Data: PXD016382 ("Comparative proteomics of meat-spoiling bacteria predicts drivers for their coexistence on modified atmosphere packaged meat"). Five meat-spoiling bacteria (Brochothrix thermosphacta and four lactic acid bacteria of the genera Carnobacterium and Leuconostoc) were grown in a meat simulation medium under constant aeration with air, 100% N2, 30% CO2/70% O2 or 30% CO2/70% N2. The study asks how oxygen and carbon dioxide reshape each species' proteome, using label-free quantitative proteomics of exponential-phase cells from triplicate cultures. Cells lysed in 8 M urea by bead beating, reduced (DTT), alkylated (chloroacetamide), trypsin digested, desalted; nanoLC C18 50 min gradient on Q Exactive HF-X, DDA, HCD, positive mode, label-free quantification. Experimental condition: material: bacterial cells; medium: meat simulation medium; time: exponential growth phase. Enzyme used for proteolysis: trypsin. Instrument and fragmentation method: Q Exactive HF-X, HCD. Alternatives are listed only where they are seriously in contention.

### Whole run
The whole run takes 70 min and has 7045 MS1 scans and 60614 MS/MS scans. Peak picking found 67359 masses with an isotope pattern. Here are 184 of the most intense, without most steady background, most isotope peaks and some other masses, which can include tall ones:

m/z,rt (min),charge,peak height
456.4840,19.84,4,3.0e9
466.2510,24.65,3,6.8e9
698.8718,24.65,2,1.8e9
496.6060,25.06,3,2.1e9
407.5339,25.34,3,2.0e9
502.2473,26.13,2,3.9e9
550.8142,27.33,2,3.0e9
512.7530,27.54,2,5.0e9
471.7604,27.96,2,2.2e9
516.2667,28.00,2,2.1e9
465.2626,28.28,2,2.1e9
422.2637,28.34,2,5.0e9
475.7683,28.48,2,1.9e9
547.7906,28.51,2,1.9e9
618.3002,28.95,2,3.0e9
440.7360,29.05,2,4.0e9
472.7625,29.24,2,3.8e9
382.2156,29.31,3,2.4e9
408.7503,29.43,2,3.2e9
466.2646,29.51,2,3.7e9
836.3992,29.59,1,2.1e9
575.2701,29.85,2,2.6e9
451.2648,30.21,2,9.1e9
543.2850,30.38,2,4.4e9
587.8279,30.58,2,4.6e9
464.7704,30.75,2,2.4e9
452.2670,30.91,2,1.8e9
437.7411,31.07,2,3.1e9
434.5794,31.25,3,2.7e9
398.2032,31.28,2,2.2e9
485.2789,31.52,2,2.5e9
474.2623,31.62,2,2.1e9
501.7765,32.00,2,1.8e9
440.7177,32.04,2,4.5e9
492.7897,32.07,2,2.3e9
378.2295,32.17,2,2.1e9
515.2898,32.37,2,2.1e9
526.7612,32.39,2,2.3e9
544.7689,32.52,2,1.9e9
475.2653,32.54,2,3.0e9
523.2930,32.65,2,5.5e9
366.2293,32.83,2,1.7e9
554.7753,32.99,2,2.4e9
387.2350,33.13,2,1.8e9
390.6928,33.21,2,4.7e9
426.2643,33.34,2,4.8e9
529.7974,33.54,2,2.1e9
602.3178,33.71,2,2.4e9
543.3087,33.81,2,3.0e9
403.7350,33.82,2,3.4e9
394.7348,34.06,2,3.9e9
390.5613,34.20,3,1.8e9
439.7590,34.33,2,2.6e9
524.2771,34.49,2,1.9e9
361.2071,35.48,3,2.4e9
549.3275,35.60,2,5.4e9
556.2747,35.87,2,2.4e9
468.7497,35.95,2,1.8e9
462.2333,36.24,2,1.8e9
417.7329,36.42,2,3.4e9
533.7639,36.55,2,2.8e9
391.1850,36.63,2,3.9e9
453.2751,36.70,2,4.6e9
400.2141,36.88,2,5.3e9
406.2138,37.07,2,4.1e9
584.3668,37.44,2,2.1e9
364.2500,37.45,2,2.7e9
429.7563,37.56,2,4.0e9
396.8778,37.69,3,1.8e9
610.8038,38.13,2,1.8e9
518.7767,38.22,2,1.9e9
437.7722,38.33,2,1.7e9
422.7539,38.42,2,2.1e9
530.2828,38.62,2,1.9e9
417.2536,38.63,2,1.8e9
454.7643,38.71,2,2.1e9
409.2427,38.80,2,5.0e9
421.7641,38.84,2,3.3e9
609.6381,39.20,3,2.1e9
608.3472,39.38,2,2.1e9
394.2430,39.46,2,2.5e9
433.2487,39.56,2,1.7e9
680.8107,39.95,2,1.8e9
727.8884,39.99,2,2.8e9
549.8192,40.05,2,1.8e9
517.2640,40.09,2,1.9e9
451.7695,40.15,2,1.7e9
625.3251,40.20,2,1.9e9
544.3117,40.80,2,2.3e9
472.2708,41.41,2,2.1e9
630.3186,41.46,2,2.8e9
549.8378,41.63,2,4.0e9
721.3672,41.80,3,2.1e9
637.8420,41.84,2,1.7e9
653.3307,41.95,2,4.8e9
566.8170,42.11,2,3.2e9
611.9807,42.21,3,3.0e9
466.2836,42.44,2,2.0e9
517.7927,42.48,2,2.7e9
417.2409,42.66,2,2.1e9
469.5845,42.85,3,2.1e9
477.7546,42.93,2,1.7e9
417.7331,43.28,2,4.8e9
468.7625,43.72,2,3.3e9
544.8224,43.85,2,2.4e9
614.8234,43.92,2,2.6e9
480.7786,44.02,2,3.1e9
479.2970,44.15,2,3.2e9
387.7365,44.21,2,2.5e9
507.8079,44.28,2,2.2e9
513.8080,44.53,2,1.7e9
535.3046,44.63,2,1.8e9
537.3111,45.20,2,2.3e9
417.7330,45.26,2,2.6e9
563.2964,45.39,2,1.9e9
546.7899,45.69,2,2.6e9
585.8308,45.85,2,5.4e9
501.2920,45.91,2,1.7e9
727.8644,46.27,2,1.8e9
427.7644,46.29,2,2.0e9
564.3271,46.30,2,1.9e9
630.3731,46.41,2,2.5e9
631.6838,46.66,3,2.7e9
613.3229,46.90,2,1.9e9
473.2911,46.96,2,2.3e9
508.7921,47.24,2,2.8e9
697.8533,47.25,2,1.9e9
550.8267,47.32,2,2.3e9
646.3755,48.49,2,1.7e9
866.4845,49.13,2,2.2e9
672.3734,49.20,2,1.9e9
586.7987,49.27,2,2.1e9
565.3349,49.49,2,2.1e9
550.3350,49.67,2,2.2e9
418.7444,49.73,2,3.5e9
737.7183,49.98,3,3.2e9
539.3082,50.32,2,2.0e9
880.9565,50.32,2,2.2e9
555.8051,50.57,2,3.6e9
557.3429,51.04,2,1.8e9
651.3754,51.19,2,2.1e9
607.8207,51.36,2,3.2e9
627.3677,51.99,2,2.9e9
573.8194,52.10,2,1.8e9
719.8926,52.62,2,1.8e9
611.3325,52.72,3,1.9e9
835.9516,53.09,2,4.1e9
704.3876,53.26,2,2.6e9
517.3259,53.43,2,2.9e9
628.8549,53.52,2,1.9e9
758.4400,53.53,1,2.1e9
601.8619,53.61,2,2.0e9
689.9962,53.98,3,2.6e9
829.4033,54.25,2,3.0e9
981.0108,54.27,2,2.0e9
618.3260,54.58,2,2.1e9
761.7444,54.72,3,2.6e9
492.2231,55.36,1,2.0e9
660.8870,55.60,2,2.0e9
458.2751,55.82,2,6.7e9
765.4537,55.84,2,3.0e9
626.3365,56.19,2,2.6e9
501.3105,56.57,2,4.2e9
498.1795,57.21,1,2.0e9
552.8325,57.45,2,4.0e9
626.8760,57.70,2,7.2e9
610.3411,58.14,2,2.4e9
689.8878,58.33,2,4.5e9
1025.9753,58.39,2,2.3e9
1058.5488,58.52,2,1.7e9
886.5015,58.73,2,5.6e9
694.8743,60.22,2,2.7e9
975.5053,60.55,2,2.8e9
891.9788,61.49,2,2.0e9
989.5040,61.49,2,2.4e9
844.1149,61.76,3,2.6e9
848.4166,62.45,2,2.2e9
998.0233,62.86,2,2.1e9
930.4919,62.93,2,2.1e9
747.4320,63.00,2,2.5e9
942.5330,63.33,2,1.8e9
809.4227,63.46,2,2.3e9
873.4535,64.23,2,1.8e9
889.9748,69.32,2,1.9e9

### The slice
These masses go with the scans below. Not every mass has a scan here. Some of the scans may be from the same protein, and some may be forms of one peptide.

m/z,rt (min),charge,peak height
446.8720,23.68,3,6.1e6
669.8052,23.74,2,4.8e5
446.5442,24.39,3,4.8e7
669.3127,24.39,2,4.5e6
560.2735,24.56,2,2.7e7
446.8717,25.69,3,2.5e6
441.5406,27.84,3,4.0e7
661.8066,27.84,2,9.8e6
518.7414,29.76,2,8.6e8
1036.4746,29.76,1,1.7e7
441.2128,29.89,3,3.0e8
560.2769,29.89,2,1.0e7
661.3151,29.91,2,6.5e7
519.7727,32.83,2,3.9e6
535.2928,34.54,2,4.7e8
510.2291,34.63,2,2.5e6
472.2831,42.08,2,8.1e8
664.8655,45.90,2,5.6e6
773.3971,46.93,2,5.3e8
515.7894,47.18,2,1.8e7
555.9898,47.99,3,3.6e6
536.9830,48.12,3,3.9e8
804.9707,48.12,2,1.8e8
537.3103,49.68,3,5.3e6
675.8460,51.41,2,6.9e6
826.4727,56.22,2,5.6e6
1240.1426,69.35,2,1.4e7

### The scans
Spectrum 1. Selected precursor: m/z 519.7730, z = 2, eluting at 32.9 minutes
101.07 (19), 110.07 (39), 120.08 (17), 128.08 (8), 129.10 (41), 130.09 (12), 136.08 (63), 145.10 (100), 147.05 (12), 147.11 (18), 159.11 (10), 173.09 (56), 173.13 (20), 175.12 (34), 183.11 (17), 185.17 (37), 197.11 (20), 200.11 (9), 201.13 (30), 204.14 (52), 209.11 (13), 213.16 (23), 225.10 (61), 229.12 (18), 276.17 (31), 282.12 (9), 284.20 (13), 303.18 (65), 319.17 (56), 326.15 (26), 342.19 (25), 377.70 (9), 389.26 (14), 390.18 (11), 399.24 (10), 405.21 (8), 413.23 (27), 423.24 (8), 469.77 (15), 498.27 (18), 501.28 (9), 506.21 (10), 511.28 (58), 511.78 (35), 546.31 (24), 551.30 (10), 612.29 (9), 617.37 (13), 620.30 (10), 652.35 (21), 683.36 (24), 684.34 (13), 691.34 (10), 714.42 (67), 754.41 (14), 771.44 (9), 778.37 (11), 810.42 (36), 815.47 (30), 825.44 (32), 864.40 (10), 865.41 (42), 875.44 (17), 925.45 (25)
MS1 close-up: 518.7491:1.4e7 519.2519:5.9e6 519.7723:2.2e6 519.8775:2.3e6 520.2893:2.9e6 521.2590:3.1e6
What each peak is: 101.07 imm Q | 120.08 imm F | 175.12 y(1) | 201.13 a(2) | 229.12 b(2) | 423.24 y(3) | 551.30 y(4) | 652.35 y(5) | 810.42 y(7) | 925.45 y(8)
Rank 1: LDGTTQTFR
ID confidence: highly likely, 90%

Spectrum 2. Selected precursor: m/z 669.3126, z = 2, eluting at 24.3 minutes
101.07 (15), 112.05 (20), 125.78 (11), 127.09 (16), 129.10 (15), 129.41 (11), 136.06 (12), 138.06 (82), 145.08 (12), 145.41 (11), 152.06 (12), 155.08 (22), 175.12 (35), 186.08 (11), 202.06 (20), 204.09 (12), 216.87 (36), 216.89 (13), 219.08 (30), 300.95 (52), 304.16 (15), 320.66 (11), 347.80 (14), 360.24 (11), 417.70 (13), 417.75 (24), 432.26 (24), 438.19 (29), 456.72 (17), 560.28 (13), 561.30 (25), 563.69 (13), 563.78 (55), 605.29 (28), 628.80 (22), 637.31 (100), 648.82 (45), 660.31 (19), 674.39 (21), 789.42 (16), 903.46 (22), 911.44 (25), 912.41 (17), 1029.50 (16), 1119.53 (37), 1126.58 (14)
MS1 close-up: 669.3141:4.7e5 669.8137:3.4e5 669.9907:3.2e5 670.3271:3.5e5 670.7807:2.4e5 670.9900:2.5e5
What each peak is: 155.08 b(2)-CH4SO | 175.12 y(1) | 219.08 b(2) | 304.16 y(2) | 432.26 y(3) | 560.28 y(9)^2 | 561.30 y(4) | 637.31 precursor-CH4SO^2 | 660.31 precursor-H2O^2 | 674.39 y(5) | 789.42 y(6) | 903.46 y(7) | 1119.53 y(9)
Rank 1: AM(ox)DTNDIEKER
ID confidence: almost certain, 99%

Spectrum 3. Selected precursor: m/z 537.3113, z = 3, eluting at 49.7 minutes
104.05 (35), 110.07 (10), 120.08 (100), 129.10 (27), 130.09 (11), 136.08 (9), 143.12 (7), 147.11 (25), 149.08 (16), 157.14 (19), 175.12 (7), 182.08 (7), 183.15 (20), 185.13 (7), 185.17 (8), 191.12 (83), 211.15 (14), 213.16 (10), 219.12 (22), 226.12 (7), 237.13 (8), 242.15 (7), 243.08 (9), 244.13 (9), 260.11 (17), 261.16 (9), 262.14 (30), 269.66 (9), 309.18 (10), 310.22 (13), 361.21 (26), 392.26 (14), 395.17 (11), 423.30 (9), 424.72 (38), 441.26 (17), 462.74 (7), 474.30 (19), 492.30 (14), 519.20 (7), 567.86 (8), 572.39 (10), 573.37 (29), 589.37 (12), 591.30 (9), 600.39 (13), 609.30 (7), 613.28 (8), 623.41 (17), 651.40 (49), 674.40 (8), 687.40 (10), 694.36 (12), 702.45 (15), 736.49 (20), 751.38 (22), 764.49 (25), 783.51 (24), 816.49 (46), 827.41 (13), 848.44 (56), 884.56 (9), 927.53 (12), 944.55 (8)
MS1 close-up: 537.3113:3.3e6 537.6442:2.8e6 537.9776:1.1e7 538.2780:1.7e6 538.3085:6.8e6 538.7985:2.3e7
What each peak is: 110.07 imm H | 120.08 imm F | 129.10 y(1)-H2O | 130.09 y(1)-NH3 | 147.11 y(1) | 191.12 a(2) | 219.12 b(2) | 244.13 y(2)-H2O | 262.14 y(2) | 310.22 internal PIV | 361.21 y(3) | 392.26 y(7)^2 | 395.17 internal EQH | 423.30 internal PIVI | 462.74 b(8)^2 | 474.30 y(4) | 567.86 y(10)^2 | 573.37 y(5) | 613.28 b(5) | 687.40 y(12)-H2O^2 | 783.51 y(7) | 827.41 b(7) | 884.56 y(8)
Rank 1: AFEQHLTPIVIVN(deam)K
ID confidence: almost certain, 98%

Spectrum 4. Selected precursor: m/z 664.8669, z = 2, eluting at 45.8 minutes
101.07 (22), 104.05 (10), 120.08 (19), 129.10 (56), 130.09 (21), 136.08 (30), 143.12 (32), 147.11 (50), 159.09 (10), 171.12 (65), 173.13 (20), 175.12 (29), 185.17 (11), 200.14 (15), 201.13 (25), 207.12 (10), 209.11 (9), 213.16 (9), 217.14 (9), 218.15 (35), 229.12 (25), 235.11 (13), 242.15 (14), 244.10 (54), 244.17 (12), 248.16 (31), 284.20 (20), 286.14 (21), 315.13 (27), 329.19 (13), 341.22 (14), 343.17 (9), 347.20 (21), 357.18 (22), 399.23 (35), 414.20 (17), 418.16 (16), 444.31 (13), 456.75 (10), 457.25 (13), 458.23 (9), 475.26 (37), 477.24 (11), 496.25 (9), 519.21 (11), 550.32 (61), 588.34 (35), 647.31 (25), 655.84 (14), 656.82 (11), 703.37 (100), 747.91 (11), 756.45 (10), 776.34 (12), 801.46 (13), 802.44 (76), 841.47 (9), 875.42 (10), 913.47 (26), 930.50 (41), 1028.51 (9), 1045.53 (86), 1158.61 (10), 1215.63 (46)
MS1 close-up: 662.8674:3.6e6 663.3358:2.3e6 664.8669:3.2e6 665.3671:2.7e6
What each peak is: 101.07 imm Q | 129.10 y(1)-H2O | 130.09 y(1)-NH3 | 143.12 a(2) | 147.11 y(1) | 171.12 b(2) | 200.14 y(2)-H2O | 201.13 y(2)-NH3 | 218.15 y(2) | 229.12 internal LD | 242.15 internal IQ | 244.10 internal DQ | 284.20 b(3) | 286.14 internal GLD | 329.19 y(3)-H2O | 343.17 internal DQV | 347.20 y(3) | 357.18 internal LDQ | 399.23 b(4) | 414.20 internal GLDQ | 456.75 y(8)-H2O^2 | 457.25 y(4)-H2O | 458.23 y(4)-NH3 | 475.26 y(4) | 588.34 y(5) | 703.37 y(6) | 802.44 y(7) | 913.47 y(8)-NH3 | 930.50 y(8) | 1028.51 y(9)-NH3 | 1045.53 y(9) | 1158.61 y(10) | 1215.63 y(11)
Rank 1: IGLDQVDIQEAK
ID confidence: almost certain, 99%

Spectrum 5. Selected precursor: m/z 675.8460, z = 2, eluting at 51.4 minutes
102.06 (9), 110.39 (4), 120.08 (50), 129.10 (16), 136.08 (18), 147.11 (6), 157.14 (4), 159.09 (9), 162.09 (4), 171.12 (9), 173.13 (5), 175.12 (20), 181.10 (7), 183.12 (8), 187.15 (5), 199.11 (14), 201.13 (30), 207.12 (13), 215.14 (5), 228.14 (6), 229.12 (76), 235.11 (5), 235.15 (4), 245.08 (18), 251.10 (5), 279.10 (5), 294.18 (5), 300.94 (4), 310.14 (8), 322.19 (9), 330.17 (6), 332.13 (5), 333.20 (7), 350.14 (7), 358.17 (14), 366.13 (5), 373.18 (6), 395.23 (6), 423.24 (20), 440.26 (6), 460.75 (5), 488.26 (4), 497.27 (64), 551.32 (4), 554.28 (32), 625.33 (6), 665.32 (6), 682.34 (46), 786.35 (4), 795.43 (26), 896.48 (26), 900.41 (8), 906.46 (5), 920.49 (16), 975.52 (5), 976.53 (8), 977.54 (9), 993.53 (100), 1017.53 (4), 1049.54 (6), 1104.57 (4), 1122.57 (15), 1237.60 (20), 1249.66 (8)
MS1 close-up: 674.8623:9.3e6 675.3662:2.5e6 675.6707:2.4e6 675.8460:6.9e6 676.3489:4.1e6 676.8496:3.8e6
What each peak is: 102.06 imm E | 120.08 imm F | 171.12 internal PT-CO | 175.12 y(1) | 181.10 internal PT-H2O | 187.15 internal TL-CO | 199.11 internal PT | 201.13 a(2) | 215.14 internal TL | 229.12 b(2) | 245.08 internal DE | 322.19 y(2) | 330.17 a(3) | 358.17 b(3) | 423.24 y(3) | 440.26 internal PTLQ | 488.26 y(8)-H2O^2 | 497.27 y(8)^2 | 554.28 y(4) | 665.32 y(5)-NH3 | 682.34 y(5) | 795.43 y(6) | 896.48 y(7) | 975.52 y(8)-H2O | 993.53 y(8) | 1104.57 y(9)-H2O | 1122.57 y(9) | 1237.60 y(10)
Rank 1: IDEPTLQMTFR
ID confidence: almost certain, 99%

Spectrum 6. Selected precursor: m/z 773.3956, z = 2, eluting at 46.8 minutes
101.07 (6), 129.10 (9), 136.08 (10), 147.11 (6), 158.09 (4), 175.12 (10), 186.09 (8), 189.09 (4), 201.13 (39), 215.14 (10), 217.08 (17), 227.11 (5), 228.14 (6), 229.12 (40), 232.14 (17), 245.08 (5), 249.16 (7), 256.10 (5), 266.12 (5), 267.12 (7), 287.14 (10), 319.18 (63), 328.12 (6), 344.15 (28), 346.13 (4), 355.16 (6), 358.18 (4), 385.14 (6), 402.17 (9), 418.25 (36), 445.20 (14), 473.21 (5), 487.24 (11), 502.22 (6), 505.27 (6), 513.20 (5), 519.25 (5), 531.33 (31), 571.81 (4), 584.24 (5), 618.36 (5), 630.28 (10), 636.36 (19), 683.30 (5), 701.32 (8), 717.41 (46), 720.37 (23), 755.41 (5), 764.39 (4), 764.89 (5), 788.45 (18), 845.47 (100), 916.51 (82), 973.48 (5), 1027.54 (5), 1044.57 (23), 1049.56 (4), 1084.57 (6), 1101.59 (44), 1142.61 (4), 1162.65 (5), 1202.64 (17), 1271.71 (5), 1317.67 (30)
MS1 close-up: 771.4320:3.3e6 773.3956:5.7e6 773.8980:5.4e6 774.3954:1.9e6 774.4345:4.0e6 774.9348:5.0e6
What each peak is: 101.07 imm Q | 158.09 y(1)-NH3 | 175.12 y(1) | 186.09 internal GQ | 189.09 internal DT-CO | 201.13 a(2) | 217.08 internal DT | 229.12 b(2) | 232.14 y(2) | 245.08 internal ED | 287.14 internal TGQ | 319.18 y(3) | 328.12 internal EDT-H2O | 344.15 b(3) | 346.13 internal EDT | 358.18 internal TGQA | 402.17 internal DTGQ | 418.25 y(4) | 445.20 b(4) | 502.22 b(5) | 531.33 y(5) | 630.28 b(6) | 683.30 b(7)-H2O | 701.32 b(7) | 717.41 y(6) | 764.39 precursor-H2O^2 | 764.89 precursor-NH3^2 | 788.45 y(7) | 845.47 y(8) | 916.51 y(9) | 1027.54 y(10)-NH3 | 1044.57 y(10) | 1084.57 y(11)-NH3 | 1101.59 y(11) | 1202.64 y(12) | 1317.67 y(13)
Rank 1: VEDTGQAGAWLVSGR
ID confidence: almost certain, 99%

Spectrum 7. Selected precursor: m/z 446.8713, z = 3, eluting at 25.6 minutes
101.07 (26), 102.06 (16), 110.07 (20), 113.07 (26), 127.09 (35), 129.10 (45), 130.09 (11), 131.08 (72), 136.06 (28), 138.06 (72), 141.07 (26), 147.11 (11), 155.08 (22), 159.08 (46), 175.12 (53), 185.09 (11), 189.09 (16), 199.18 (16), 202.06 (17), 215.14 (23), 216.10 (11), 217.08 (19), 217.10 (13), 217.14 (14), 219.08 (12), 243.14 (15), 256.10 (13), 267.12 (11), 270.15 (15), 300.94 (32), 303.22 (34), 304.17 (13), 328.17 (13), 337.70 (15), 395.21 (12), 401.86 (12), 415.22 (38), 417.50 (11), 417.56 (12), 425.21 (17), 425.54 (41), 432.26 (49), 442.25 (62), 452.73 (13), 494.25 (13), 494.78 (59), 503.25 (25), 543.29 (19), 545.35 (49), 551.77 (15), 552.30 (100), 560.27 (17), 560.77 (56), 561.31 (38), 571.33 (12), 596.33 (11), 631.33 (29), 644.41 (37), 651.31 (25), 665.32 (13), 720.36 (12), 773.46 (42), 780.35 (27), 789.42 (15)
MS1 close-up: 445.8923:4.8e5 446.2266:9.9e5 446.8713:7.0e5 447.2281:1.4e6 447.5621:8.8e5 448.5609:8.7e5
Against scan 2, the neutral mass is about 0.98 Da heavier. The peaks in common include that scan's b(2), y(1), y(2), y(3), y(4) and y(6). Shifted by that mass, divided by the ion's charge: scan 2's y(9)^2 to 560.77.
What each peak is: 102.06 imm E | 155.08 b(2)-CH4SO | 175.12 y(1) | 219.08 b(2) | 304.17 y(2) | 337.70 y(5)^2 | 395.21 y(6)^2 | 425.54 precursor-CH4SO^3 | 432.26 y(3) | 452.73 y(7)^2 | 494.25 y(8)-H2O^2 | 503.25 y(8)^2 | 551.77 y(9)-H2O^2 | 560.77 y(9)^2 | 561.31 y(4) | 789.42 y(6)
Rank 1: AM(ox)DTN(deam)DIEKER
ID confidence: almost certain, 99%

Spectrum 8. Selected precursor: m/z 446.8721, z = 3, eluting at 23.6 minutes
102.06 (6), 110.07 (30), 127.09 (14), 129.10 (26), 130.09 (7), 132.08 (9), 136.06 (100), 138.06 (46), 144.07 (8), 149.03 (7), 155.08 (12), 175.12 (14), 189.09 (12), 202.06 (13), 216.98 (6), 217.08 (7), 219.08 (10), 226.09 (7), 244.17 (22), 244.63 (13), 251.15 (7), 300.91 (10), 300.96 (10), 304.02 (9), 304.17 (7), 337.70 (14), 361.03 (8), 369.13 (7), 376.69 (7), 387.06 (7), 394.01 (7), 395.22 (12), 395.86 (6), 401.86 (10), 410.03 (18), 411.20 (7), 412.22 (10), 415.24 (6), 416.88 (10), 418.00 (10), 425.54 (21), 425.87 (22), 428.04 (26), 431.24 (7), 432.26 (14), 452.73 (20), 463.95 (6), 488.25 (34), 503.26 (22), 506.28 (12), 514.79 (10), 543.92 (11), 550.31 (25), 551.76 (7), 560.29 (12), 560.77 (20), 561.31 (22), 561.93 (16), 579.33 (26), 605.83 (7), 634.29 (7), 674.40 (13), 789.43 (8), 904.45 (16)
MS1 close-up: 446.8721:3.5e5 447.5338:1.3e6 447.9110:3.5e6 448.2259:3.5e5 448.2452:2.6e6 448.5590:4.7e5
Same precursor as scan 7, but 2 min earlier. Shared peaks include that scan's y(3), y(4), y(5)^2, y(6), y(6)^2, y(7)^2, y(8)^2 and y(9)^2.
What each peak is: 102.06 imm E | 155.08 b(2)-CH4SO | 175.12 y(1) | 219.08 b(2) | 304.17 y(2) | 337.70 y(5)^2 | 395.22 y(6)^2 | 415.24 y(3)-NH3 | 425.54 precursor-CH4SO^3 | 425.87 precursor-CH4SO^3 isotope | 432.26 y(3) | 452.73 y(7)^2 | 503.26 y(8)^2 | 551.76 y(9)-H2O^2 | 560.77 y(9)^2 | 561.31 y(4) | 634.29 y(10)^2 | 674.40 y(5) | 789.43 y(6) | 904.45 y(7)
Rank 1: AM(ox)DTN(deam)DIEKER
ID confidence: almost certain, 99%

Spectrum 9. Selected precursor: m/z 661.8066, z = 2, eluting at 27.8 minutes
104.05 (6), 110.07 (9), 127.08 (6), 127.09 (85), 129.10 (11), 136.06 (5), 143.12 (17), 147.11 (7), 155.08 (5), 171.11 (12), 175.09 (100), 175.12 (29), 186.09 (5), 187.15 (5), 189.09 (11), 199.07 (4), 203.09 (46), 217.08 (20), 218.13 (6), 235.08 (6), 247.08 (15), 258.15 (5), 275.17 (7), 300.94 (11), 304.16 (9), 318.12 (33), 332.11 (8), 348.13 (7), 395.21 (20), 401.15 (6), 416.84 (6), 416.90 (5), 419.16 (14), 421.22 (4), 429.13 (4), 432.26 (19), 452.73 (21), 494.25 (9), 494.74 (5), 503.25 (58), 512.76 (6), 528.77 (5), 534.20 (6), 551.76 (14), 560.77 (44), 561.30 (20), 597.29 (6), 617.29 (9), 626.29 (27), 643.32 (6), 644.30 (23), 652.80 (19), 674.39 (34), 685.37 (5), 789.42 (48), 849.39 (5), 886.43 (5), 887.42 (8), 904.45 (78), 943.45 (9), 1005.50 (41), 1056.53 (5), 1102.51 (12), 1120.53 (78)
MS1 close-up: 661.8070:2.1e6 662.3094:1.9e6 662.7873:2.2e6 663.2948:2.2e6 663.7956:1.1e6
Relative to scan 7, this peptide measures about 15.99 Da lighter. Recurring here: that scan's y(2), y(3), y(4), y(6), y(6)^2, y(7)^2, y(8)^2 and y(9)^2. Moved by the same mass: scan 7's b(2) to 203.09.
What each peak is: 104.05 imm M | 175.09 a(2) | 175.12 y(1) | 189.09 internal DT-CO | 199.07 internal DT-H2O | 203.09 b(2) | 217.08 internal DT | 247.08 internal MD | 258.15 internal EK | 304.16 y(2) | 318.12 b(3) | 332.11 internal DTN(deam) | 348.13 internal MDT | 395.21 y(6)^2 | 401.15 b(4)-H2O | 419.16 b(4) | 432.26 y(3) | 452.73 y(7)^2 | 494.25 y(8)-H2O^2 | 494.74 y(8)-NH3^2 | 503.25 y(8)^2 | 534.20 b(5) | 551.76 y(9)-H2O^2 | 560.77 y(9)^2 | 561.30 y(4) | 617.29 y(10)-H2O^2 | 626.29 y(10)^2 | 652.80 precursor-H2O^2 | 674.39 y(5) | 789.42 y(6) | 886.43 y(7)-H2O | 887.42 y(7)-NH3 | 904.45 y(7) | 1005.50 y(8) | 1102.51 y(9)-H2O | 1120.53 y(9)
Rank 1: AMDTN(deam)DIEKER
ID confidence: almost certain, 99%

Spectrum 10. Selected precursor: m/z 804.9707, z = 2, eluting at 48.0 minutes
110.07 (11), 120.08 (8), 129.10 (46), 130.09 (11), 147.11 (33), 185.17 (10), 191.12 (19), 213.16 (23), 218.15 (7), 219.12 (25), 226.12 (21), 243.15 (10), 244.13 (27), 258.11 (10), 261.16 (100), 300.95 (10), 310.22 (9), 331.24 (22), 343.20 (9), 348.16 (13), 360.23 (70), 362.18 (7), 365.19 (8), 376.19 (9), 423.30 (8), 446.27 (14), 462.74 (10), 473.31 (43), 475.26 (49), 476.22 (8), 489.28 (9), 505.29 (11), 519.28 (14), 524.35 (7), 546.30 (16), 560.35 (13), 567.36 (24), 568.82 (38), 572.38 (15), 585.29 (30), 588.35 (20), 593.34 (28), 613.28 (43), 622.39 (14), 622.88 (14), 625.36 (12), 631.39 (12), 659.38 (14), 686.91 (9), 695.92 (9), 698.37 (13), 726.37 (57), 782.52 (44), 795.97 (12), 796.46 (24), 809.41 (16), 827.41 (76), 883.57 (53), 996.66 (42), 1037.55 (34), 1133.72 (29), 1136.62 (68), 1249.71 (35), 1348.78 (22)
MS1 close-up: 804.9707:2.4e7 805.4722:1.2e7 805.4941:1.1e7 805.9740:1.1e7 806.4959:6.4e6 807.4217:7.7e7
Compared with scan 3, the neutral mass is about 0.99 Da lighter. Recurring here: that scan's b(2), b(5), b(7), b(8)^2 and y(1). Shifted by that mass: that scan's y(2) to 261.16, y(3) to 360.23, y(4) to 473.31, y(5) to 572.38, y(7) to 782.52.
What each peak is: 110.07 imm H | 120.08 imm F | 129.10 y(1)-H2O | 130.09 y(1)-NH3 | 147.11 y(1) | 185.17 internal IV-CO | 191.12 a(2) | 213.16 internal IV | 219.12 b(2) | 243.15 y(2)-H2O | 244.13 y(2)-NH3 | 258.11 internal EQ | 261.16 y(2) | 310.22 internal PIV | 343.20 y(3)-NH3 | 348.16 b(3) | 360.23 y(3) | 423.30 internal PIVI | 462.74 b(8)^2 | 473.31 y(4) | 476.22 b(4) | 519.28 b(9)^2 | 567.36 y(10)^2 | 568.82 b(10)^2 | 572.38 y(5) | 585.29 a(5) | 613.28 b(5) | 622.39 y(11)-H2O^2 | 622.88 y(11)-NH3^2 | 625.36 b(11)^2 | 631.39 y(11)^2 | 686.91 y(12)-H2O^2 | 695.92 y(12)^2 | 698.37 a(6) | 726.37 b(6) | 782.52 y(7) | 795.97 precursor-H2O^2 | 796.46 precursor-NH3^2 | 809.41 b(7)-H2O | 827.41 b(7) | 883.57 y(8) | 996.66 y(9) | 1037.55 b(9) | 1133.72 y(10) | 1136.62 b(10) | 1249.71 b(11) | 1348.78 b(12)
Rank 1: AFEQHLTPIVIVNK
ID confidence: almost certain, 99%

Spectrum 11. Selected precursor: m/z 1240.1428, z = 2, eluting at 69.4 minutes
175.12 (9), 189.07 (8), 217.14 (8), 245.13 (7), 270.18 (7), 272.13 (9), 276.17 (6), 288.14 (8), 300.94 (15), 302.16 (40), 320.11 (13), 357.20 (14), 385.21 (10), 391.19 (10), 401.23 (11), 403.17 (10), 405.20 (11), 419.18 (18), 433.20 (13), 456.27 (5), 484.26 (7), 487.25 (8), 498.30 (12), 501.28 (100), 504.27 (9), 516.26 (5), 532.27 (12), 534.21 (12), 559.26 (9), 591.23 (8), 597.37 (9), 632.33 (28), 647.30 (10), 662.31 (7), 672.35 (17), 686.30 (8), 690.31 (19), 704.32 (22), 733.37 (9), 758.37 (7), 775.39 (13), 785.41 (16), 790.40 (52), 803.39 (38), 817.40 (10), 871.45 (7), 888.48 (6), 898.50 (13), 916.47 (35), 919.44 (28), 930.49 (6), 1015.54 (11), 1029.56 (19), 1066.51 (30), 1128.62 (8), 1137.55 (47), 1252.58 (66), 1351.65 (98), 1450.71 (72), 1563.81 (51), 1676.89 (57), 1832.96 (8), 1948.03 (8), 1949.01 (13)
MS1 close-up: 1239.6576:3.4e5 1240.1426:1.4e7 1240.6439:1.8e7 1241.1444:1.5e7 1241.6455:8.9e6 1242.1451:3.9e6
What each peak is: 175.12 y(1) | 189.07 internal MG | 217.14 a(2) | 245.13 b(2) | 270.18 internal GVL | 272.13 internal VDG | 276.17 y(2) | 288.14 internal GMV | 302.16 b(3) | 320.11 internal MGM | 385.21 internal DGVL | 403.17 internal GMVD | 405.20 a(4) | 419.18 internal MGMV | 433.20 b(4) | 501.28 y(4) | 504.27 a(5) | 532.27 b(5) | 632.33 y(5) | 647.30 b(6) | 686.30 b(7)-H2O | 704.32 b(7) | 733.37 y(6) | 775.39 a(8) | 790.40 y(7) | 803.39 b(8) | 888.48 y(16)^2 | 916.47 b(9) | 919.44 y(8) | 1029.56 b(10) | 1066.51 y(9) | 1128.62 b(11) | 1137.55 y(10) | 1252.58 y(11) | 1351.65 y(12) | 1450.71 y(13) | 1563.81 y(14) | 1676.89 y(15)
Rank 1: IMGMVDGVLLVVDAFEGTMPQTR
ID confidence: almost certain, 99%

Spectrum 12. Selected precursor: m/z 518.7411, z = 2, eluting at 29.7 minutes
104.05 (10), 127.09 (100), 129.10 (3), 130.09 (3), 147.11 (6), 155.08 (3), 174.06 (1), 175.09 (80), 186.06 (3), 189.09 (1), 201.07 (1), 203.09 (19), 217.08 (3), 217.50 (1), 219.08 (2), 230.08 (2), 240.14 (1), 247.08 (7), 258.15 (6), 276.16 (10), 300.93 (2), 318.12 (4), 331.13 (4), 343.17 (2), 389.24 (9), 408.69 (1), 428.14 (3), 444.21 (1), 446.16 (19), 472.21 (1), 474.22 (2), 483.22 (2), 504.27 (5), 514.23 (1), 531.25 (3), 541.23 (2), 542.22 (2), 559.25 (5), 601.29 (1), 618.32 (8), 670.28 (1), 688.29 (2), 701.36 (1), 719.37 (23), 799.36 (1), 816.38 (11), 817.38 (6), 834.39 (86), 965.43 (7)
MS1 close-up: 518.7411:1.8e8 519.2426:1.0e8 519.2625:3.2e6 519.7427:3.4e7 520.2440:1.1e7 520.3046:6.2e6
Relative to scan 9, the neutral mass is about 286.13 Da lighter. Recurring here: that scan's b(2) and b(3). Shifted by that mass, divided by the ion's charge: that scan's y(7) to 618.32 (y(5) here), y(8) to 719.37 (y(6) here), y(9) to 834.39 (y(7) here), y(10)^2 to 483.22 (y(8)^2 here).
What each peak is: 104.05 imm M | 129.10 y(1)-H2O | 130.09 y(1)-NH3 | 147.11 y(1) | 175.09 a(2) | 189.09 internal DT-CO | 203.09 b(2) | 217.08 internal DT | 219.08 internal MD-CO | 230.08 internal ND | 247.08 internal MD | 258.15 y(2)-H2O | 276.16 y(2) | 318.12 b(3) | 331.13 internal DTN | 343.17 internal NDI | 389.24 y(3) | 408.69 y(7)-H2O^2 | 444.21 internal TNDI | 446.16 internal DTND | 472.21 internal NDIE | 474.22 y(8)-H2O^2 | 483.22 y(8)^2 | 504.27 y(4) | 601.29 y(5)-NH3 | 618.32 y(5) | 701.36 y(6)-H2O | 719.37 y(6) | 816.38 y(7)-H2O | 834.39 y(7) | 965.43 y(8)
Rank 1: AMDTNDIEK
ID confidence: almost certain, 99%

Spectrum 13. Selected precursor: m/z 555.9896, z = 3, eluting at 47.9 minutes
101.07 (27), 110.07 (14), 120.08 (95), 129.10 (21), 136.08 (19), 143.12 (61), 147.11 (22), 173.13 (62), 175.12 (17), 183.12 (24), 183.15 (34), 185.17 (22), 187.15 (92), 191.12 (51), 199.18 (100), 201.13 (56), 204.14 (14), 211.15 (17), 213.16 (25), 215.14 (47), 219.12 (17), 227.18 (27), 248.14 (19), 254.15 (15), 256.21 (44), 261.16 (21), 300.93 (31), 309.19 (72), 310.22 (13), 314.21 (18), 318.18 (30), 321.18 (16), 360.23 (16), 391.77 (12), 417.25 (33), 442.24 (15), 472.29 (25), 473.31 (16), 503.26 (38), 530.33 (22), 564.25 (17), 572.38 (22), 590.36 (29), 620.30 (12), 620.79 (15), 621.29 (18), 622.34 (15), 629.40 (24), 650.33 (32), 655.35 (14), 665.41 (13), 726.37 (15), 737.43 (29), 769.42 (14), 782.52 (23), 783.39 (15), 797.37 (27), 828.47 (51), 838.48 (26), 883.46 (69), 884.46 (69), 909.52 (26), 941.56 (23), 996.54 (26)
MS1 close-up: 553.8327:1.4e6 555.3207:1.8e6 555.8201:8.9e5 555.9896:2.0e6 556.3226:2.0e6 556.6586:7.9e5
Relative to scan 10, this peptide measures about 57.02 Da heavier. Recurring here: scan 10's b(2), y(1), y(2), y(3), y(4), y(5) and y(7). Moved by the same mass: scan 10's b(6) to 783.39.
What each peak is: 101.07 imm Q | 110.07 imm H | 120.08 imm F | 129.10 y(1)-H2O | 147.11 y(1) | 191.12 a(2) | 219.12 b(2) | 261.16 y(2) | 360.23 y(3) | 391.77 y(7)^2 | 473.31 y(4) | 572.38 y(5) | 782.52 y(7) | 783.39 b(6)
Rank 1: AFEQH(cam)LTPIVIVNK
ID confidence: about even, 55%
Lower-ranked matches: (cam)-AFEQHLTPIVIVNK - less likely, 10%; AFE(cam)QHLTPIVIVNK - less likely, 10%

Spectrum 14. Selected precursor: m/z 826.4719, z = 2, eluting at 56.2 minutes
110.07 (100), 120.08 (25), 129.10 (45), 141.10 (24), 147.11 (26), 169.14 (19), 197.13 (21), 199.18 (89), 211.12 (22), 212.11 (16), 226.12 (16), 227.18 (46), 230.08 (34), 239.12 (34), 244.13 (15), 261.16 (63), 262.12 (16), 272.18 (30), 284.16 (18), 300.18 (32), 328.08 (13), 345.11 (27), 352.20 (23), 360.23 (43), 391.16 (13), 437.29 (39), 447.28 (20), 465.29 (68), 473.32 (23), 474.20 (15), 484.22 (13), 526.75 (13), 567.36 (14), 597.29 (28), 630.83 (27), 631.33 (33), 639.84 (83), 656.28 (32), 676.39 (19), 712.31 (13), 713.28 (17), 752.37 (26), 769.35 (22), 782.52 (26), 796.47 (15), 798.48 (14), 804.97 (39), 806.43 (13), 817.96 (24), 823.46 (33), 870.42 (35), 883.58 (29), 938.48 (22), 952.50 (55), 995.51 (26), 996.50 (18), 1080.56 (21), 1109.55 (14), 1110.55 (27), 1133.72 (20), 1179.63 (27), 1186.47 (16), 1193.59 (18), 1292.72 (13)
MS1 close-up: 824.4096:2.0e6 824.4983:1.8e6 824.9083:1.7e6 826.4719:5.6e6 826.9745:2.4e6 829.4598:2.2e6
Relative to scan 10, the neutral mass is about 43.00 Da heavier. Shared peaks include scan 10's y(1), y(2), y(3), y(4), y(7), y(8), y(10) and y(10)^2. Moved by the same mass: scan 10's b(2) to 262.12, b(3) to 391.16, b(5) to 656.28, b(7) to 870.42, b(9) to 1080.56.
What each peak is: 110.07 imm H | 120.08 imm F | 129.10 y(1)-H2O | 147.11 y(1) | 244.13 y(2)-NH3 | 261.16 y(2) | 262.12 b(2) | 352.20 internal HLT | 360.23 y(3) | 391.16 b(3) | 473.32 y(4) | 567.36 y(10)^2 | 656.28 b(5) | 782.52 y(7) | 817.96 precursor-NH3^2 | 870.42 b(7) | 883.58 y(8) | 1080.56 b(9) | 1133.72 y(10) | 1179.63 b(10) | 1292.72 b(11)
Rank 1: (carb)-AFEQHLTPIVIVNK
ID confidence: more likely than not, 80%

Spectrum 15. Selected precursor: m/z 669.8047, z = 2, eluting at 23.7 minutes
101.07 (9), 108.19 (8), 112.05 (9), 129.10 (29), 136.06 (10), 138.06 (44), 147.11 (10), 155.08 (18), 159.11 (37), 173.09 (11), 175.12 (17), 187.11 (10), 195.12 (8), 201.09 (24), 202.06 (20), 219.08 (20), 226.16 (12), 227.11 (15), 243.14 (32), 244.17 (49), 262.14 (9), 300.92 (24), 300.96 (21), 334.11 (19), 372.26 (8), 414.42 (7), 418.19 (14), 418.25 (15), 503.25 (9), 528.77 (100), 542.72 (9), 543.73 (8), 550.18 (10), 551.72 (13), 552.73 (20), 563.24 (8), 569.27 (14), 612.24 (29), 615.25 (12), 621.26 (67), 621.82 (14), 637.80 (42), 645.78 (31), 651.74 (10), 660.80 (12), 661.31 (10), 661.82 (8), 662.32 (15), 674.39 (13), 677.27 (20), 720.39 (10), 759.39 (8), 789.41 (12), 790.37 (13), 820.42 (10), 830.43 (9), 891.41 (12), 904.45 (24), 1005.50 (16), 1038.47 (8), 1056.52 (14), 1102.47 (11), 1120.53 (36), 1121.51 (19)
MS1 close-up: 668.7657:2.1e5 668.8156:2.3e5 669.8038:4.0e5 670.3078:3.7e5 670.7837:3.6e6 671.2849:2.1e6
Same neutral mass as scan 8, in a different charge state and at about the same time. Shared peaks include scan 8's b(2), y(1), y(5), y(6), y(7) and y(8)^2.
What each peak is: 155.08 b(2)-CH4SO | 175.12 y(1) | 219.08 b(2) | 334.11 b(3) | 503.25 y(8)^2 | 550.18 b(5) | 637.80 precursor-CH4SO^2 | 660.80 precursor-H2O^2 | 674.39 y(5) | 789.41 y(6) | 904.45 y(7) | 1005.50 y(8) | 1120.53 y(9)
Rank 1: AM(ox)DTN(deam)DIEKER
ID confidence: almost certain, 99%

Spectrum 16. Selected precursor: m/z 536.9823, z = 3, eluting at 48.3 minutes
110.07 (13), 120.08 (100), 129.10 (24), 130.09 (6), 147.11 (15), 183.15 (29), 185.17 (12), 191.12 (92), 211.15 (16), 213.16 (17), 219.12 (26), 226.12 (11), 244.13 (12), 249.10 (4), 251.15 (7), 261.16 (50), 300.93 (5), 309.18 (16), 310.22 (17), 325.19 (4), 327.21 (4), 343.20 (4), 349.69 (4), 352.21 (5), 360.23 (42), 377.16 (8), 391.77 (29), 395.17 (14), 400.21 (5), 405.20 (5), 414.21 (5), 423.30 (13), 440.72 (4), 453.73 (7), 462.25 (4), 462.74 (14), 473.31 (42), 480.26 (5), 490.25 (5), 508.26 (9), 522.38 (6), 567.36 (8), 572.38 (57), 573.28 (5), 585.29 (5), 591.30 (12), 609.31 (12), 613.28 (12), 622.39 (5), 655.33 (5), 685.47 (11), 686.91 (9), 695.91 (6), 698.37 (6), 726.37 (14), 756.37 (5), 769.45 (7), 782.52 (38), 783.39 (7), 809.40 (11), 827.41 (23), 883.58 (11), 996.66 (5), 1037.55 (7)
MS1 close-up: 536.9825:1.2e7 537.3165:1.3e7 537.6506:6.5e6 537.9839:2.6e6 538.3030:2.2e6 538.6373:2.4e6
The same neutral mass as scan 10, at another charge and at about the same time. Shared peaks include that scan's y(3), y(4), y(5), y(7), y(8), y(9), y(10)^2 and y(12)^2.
What each peak is: 110.07 imm H | 120.08 imm F | 129.10 y(1)-H2O | 130.09 y(1)-NH3 | 147.11 y(1) | 183.15 internal PI-CO | 185.17 internal IV-CO | 191.12 a(2) | 211.15 internal PI | 213.16 internal IV | 219.12 b(2) | 244.13 y(2)-NH3 | 251.15 internal HL | 261.16 y(2) | 310.22 internal PIV | 327.21 internal IVN | 343.20 y(3)-NH3 | 352.21 internal HLT | 360.23 y(3) | 377.16 internal EQH-H2O | 391.77 y(7)^2 | 395.17 internal EQH | 405.20 b(7)-H2O^2 | 414.21 b(7)^2 | 423.30 internal PIVI | 453.73 b(8)-H2O^2 | 462.74 b(8)^2 | 473.31 y(4) | 480.26 internal QHLT | 508.26 internal EQHL | 522.38 internal PIVIV | 567.36 y(10)^2 | 572.38 y(5) | 585.29 a(5) | 613.28 b(5) | 622.39 y(11)-H2O^2 | 685.47 y(6) | 686.91 y(12)-H2O^2 | 695.91 y(12)^2 | 698.37 a(6) | 726.37 b(6) | 769.45 y(13)^2 | 782.52 y(7) | 809.40 b(7)-H2O | 827.41 b(7) | 883.58 y(8) | 996.66 y(9) | 1037.55 b(9)
Rank 1: AFEQHLTPIVIVNK
ID confidence: almost certain, 99%

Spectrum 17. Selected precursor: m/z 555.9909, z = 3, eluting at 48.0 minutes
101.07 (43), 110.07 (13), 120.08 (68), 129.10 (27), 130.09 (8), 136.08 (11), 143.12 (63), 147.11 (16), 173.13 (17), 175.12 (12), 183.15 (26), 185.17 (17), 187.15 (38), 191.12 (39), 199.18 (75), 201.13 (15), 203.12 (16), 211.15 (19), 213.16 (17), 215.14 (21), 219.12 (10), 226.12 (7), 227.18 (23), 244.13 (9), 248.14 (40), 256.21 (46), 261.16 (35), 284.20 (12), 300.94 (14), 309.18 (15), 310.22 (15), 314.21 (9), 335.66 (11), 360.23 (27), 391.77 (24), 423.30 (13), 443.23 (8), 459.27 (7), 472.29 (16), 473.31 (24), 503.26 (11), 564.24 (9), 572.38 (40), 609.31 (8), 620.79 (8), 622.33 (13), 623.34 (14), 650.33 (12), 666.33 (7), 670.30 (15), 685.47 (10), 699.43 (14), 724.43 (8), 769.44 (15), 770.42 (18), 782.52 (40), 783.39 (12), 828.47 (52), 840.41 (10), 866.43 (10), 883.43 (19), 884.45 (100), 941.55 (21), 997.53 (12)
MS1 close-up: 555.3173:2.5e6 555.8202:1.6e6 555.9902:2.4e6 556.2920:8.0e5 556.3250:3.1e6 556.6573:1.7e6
What each peak is: no ion series assigned
Rank 1: no reliable match

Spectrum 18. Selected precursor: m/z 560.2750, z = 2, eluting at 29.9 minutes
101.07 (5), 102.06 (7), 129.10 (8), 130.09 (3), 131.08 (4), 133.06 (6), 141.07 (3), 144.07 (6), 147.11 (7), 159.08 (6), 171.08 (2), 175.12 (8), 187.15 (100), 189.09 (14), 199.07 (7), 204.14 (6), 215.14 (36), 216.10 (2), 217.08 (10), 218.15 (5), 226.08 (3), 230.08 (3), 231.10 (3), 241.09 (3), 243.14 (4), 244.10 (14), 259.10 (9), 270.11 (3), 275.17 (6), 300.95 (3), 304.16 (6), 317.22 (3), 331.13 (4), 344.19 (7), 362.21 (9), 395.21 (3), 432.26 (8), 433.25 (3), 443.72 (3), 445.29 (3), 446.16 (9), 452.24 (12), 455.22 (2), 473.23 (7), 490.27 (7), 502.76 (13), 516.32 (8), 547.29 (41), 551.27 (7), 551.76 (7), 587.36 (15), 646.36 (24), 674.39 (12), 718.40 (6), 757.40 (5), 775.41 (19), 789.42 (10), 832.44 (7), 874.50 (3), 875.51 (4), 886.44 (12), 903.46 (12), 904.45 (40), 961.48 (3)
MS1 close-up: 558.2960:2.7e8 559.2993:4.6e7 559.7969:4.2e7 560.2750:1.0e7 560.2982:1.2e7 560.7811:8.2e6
Against scan 9, this peptide measures about 203.06 Da lighter. Recurring here: that scan's y(1), y(2), y(3), y(5), y(6) and y(6)^2. Shifted by that mass: scan 9's b(5) to 331.13 (b(3) here).
What each peak is: 102.06 imm E | 175.12 y(1) | 189.09 a(2) | 199.07 b(2)-H2O | 217.08 b(2) | 304.16 y(2) | 331.13 b(3) | 395.21 y(6)^2 | 432.26 y(3) | 443.72 y(7)-NH3^2 | 446.16 b(4) | 452.24 y(7)^2 | 502.76 y(8)^2 | 551.27 precursor-H2O^2 | 551.76 precursor-NH3^2 | 674.39 y(5) | 789.42 y(6) | 886.44 y(7)-NH3 | 903.46 y(7)
Rank 1: DTNDIEKER
ID confidence: almost certain, 99%

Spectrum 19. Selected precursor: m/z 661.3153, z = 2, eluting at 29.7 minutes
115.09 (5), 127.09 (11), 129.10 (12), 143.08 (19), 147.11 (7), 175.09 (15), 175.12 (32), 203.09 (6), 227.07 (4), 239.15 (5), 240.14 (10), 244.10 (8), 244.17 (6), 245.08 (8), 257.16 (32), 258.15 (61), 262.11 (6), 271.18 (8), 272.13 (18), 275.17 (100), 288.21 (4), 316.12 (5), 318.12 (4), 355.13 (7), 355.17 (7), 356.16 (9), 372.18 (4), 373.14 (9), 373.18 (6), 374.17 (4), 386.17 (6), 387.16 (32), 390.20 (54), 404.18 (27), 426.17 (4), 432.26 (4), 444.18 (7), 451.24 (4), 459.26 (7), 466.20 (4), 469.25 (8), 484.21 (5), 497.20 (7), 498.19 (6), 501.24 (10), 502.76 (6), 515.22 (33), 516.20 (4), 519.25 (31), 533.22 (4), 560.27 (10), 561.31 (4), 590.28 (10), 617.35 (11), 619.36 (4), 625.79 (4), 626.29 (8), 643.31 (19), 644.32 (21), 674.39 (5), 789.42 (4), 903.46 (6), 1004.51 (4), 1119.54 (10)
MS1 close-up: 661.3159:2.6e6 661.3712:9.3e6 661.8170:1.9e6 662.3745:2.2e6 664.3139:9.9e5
Against scan 9, the neutral mass is about 0.98 Da lighter. Shared peaks include scan 9's b(2), b(3), y(1), y(3), y(4), y(5) and y(6). Shifted by that mass, divided by the ion's charge: scan 9's y(7) to 903.46, y(8) to 1004.51, y(8)^2 to 502.76, y(9) to 1119.54, y(9)^2 to 560.27.
What each peak is: 175.09 a(2) | 175.12 y(1) | 203.09 b(2) | 318.12 b(3) | 432.26 y(3) | 502.76 y(8)^2 | 560.27 y(9)^2 | 561.31 y(4) | 625.79 y(10)^2 | 674.39 y(5) | 789.42 y(6) | 903.46 y(7) | 1004.51 y(8) | 1119.54 y(9)
Rank 1: AMDTNDIEKER
ID confidence: highly likely, 90%

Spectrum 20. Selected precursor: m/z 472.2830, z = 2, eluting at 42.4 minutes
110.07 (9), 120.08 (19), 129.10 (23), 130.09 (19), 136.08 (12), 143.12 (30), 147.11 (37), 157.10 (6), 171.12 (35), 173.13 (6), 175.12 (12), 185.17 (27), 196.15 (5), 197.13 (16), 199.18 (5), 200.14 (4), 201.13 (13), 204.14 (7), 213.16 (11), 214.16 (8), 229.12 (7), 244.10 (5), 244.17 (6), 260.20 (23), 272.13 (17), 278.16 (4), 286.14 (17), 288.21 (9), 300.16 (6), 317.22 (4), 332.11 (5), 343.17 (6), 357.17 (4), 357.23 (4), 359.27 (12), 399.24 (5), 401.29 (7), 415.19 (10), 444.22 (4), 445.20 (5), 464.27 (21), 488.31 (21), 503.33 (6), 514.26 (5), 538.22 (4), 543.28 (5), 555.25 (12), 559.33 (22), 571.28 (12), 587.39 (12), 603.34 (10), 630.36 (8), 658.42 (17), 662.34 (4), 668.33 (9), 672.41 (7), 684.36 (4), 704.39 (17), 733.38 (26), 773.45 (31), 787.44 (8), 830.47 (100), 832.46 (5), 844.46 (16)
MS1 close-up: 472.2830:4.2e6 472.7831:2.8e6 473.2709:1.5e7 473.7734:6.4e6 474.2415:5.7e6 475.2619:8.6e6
What each peak is: 129.10 y(1)-H2O | 130.09 y(1)-NH3 | 143.12 a(2) | 147.11 y(1) | 171.12 b(2) | 185.17 internal VL-CO | 201.13 internal VE-CO | 213.16 internal VL | 229.12 internal VE | 244.10 internal GDA | 260.20 y(2) | 286.14 b(3) | 300.16 internal AVE | 343.17 internal GDAV | 359.27 y(3) | 415.19 internal DAVE | 488.31 y(4) | 587.39 y(5) | 658.42 y(6) | 684.36 b(7) | 773.45 y(7) | 830.47 y(8)
Rank 1: IGDAVEVLK
ID confidence: almost certain, 99%

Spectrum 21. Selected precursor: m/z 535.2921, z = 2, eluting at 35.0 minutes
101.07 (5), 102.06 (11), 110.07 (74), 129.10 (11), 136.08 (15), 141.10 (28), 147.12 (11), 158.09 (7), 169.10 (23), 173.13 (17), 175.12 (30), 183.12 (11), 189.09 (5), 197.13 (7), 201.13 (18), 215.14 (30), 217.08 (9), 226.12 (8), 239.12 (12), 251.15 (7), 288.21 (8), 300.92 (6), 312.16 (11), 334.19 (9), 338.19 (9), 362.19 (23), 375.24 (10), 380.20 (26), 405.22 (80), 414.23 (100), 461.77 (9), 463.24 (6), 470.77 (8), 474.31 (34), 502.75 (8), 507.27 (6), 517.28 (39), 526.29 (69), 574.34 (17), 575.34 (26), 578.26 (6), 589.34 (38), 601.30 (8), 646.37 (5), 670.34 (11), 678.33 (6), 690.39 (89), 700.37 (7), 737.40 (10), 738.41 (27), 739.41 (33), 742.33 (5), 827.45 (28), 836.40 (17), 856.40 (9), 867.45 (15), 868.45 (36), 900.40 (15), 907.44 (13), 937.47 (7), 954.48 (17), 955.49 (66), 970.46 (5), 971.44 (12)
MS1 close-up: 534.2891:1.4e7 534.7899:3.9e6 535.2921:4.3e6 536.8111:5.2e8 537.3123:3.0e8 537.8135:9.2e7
What each peak is: 102.06 a(1) | 110.07 imm H | 158.09 y(1)-NH3 | 173.13 internal SL-CO | 175.12 y(1) | 183.12 internal SL-H2O | 189.09 internal TD-CO | 201.13 internal SL | 215.14 a(2) | 217.08 internal TD | 239.12 internal HT | 251.15 internal LH | 288.21 y(2) | 362.19 b(3)-H2O | 375.24 y(3) | 380.20 b(3) | 405.22 y(7)-H2O^2 | 414.23 y(7)^2 | 461.77 y(8)-H2O^2 | 463.24 b(4)-H2O | 470.77 y(8)^2 | 474.31 y(4) | 526.29 precursor-H2O^2 | 578.26 b(5)-H2O | 589.34 y(5) | 690.39 y(6) | 827.45 y(7)
Rank 1: ELHTDVSLR
ID confidence: almost certain, 99%

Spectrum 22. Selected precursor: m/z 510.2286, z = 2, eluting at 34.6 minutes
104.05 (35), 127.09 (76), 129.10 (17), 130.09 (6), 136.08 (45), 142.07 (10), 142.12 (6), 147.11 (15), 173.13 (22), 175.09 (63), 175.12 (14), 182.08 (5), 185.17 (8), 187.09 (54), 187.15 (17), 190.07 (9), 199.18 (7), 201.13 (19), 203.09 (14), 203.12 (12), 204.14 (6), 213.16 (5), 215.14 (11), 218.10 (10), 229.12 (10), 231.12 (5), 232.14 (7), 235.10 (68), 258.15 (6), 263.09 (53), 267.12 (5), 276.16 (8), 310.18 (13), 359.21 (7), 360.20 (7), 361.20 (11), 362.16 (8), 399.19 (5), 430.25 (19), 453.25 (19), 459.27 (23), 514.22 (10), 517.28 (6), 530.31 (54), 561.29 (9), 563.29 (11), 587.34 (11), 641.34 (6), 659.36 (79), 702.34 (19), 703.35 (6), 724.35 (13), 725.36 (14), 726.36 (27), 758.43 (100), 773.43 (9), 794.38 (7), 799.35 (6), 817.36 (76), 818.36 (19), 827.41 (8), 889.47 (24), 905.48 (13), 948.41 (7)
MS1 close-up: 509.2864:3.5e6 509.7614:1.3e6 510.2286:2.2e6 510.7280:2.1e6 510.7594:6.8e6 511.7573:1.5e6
Relative to scan 12, the neutral mass is about 17.02 Da lighter. Shared peaks include that scan's b(2), y(1) and y(2). Shifted by that mass: that scan's y(6) to 702.34, y(7) to 817.36, y(8) to 948.41.
What each peak is: 104.05 imm M | 129.10 y(1)-H2O | 130.09 y(1)-NH3 | 147.11 y(1) | 175.09 a(2) | 203.09 b(2) | 258.15 y(2)-H2O | 276.16 y(2) | 702.34 y(6) | 817.36 y(7) | 948.41 y(8)
Rank 1: AMDTN(-nh3)DIEK
ID confidence: more likely than not, 70%

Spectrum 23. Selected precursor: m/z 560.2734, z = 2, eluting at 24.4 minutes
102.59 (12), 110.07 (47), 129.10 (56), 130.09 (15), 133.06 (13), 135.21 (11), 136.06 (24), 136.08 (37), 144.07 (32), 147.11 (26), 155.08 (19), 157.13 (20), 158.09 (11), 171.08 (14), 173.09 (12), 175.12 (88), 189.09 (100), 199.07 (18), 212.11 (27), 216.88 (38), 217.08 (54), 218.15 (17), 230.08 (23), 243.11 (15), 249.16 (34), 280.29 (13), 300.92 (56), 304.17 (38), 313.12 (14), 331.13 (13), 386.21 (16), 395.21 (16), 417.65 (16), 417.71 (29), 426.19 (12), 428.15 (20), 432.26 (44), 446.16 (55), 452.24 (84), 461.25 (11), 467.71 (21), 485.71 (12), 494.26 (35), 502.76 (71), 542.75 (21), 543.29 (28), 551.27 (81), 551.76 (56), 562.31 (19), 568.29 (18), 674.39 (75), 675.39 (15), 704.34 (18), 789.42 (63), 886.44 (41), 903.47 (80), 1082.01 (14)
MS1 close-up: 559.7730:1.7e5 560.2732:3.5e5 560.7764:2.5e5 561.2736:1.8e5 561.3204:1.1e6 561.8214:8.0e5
Same precursor as scan 18, but 5 min earlier. Recurring here: that scan's y(2), y(3), y(5), y(6), y(6)^2, y(7), y(7)^2 and y(8)^2.
What each peak is: 158.09 y(1)-NH3 | 175.12 y(1) | 189.09 a(2) | 199.07 b(2)-H2O | 217.08 b(2) | 230.08 internal ND | 304.17 y(2) | 313.12 b(3)-H2O | 331.13 b(3) | 386.21 y(6)-H2O^2 | 395.21 y(6)^2 | 428.15 b(4)-H2O | 432.26 y(3) | 446.16 b(4) | 452.24 y(7)^2 | 494.26 y(8)-NH3^2 | 502.76 y(8)^2 | 543.29 y(4)-H2O | 551.27 precursor-H2O^2 | 551.76 precursor-NH3^2 | 674.39 y(5) | 789.42 y(6) | 886.44 y(7)-NH3 | 903.47 y(7)
Rank 1: DTNDIEKER
ID confidence: almost certain, 99%

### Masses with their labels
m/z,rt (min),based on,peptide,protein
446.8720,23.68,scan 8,AM(ox)DTN(deam)DIEKER,typA
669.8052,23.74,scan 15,AM(ox)DTN(deam)DIEKER,typA
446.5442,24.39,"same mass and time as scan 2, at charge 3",AM(ox)DTNDIEKER,typA
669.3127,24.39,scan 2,AM(ox)DTNDIEKER,typA
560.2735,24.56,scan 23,DTNDIEKER,typA
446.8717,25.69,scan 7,AM(ox)DTN(deam)DIEKER,typA
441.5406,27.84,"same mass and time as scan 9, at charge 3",AMDTN(deam)DIEKER,typA
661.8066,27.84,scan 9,AMDTN(deam)DIEKER,typA
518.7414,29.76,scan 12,AMDTNDIEK,typA
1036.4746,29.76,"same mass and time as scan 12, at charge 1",AMDTNDIEK,typA
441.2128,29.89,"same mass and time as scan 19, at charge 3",AMDTNDIEKER,typA
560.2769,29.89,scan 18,DTNDIEKER,typA
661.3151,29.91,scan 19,AMDTNDIEKER,typA
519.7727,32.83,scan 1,LDGTTQTFR,typA
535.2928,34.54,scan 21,ELHTDVSLR,typA
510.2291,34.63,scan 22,AMDTN(-nh3)DIEK (uncertain),"typA, if the peptide is right"
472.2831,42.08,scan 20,IGDAVEVLK,typA
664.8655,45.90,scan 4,IGLDQVDIQEAK,typA
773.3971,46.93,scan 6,VEDTGQAGAWLVSGR,typA
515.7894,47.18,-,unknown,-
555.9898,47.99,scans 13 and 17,AFEQH(cam)LTPIVIVNK (uncertain),"typA, if the peptide is right"
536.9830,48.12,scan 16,AFEQHLTPIVIVNK,typA
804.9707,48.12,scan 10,AFEQHLTPIVIVNK,typA
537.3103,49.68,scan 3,AFEQHLTPIVIVN(deam)K,typA
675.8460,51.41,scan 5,IDEPTLQMTFR,typA
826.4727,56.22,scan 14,(carb)-AFEQHLTPIVIVNK (uncertain),"typA, if the peptide is right"
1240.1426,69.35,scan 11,IMGMVDGVLLVVDAFEGTMPQTR,typA

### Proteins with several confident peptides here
- Scans 1, 2, 3, 4, 5, 6, 7, 8, 9, 10, 11, 12, 15, 16, 18, 19, 20, 21 and 23: 11 peptides of Large ribosomal subunit assembly factor BipA (typA, A0A9Q3SWS9). These scans cover residues 44-54, 90-112, 118-131, 237-254, 262-273, 306-316 and 342-365 of its 613 residues. Scans 13, 14 and 22 may belong here too.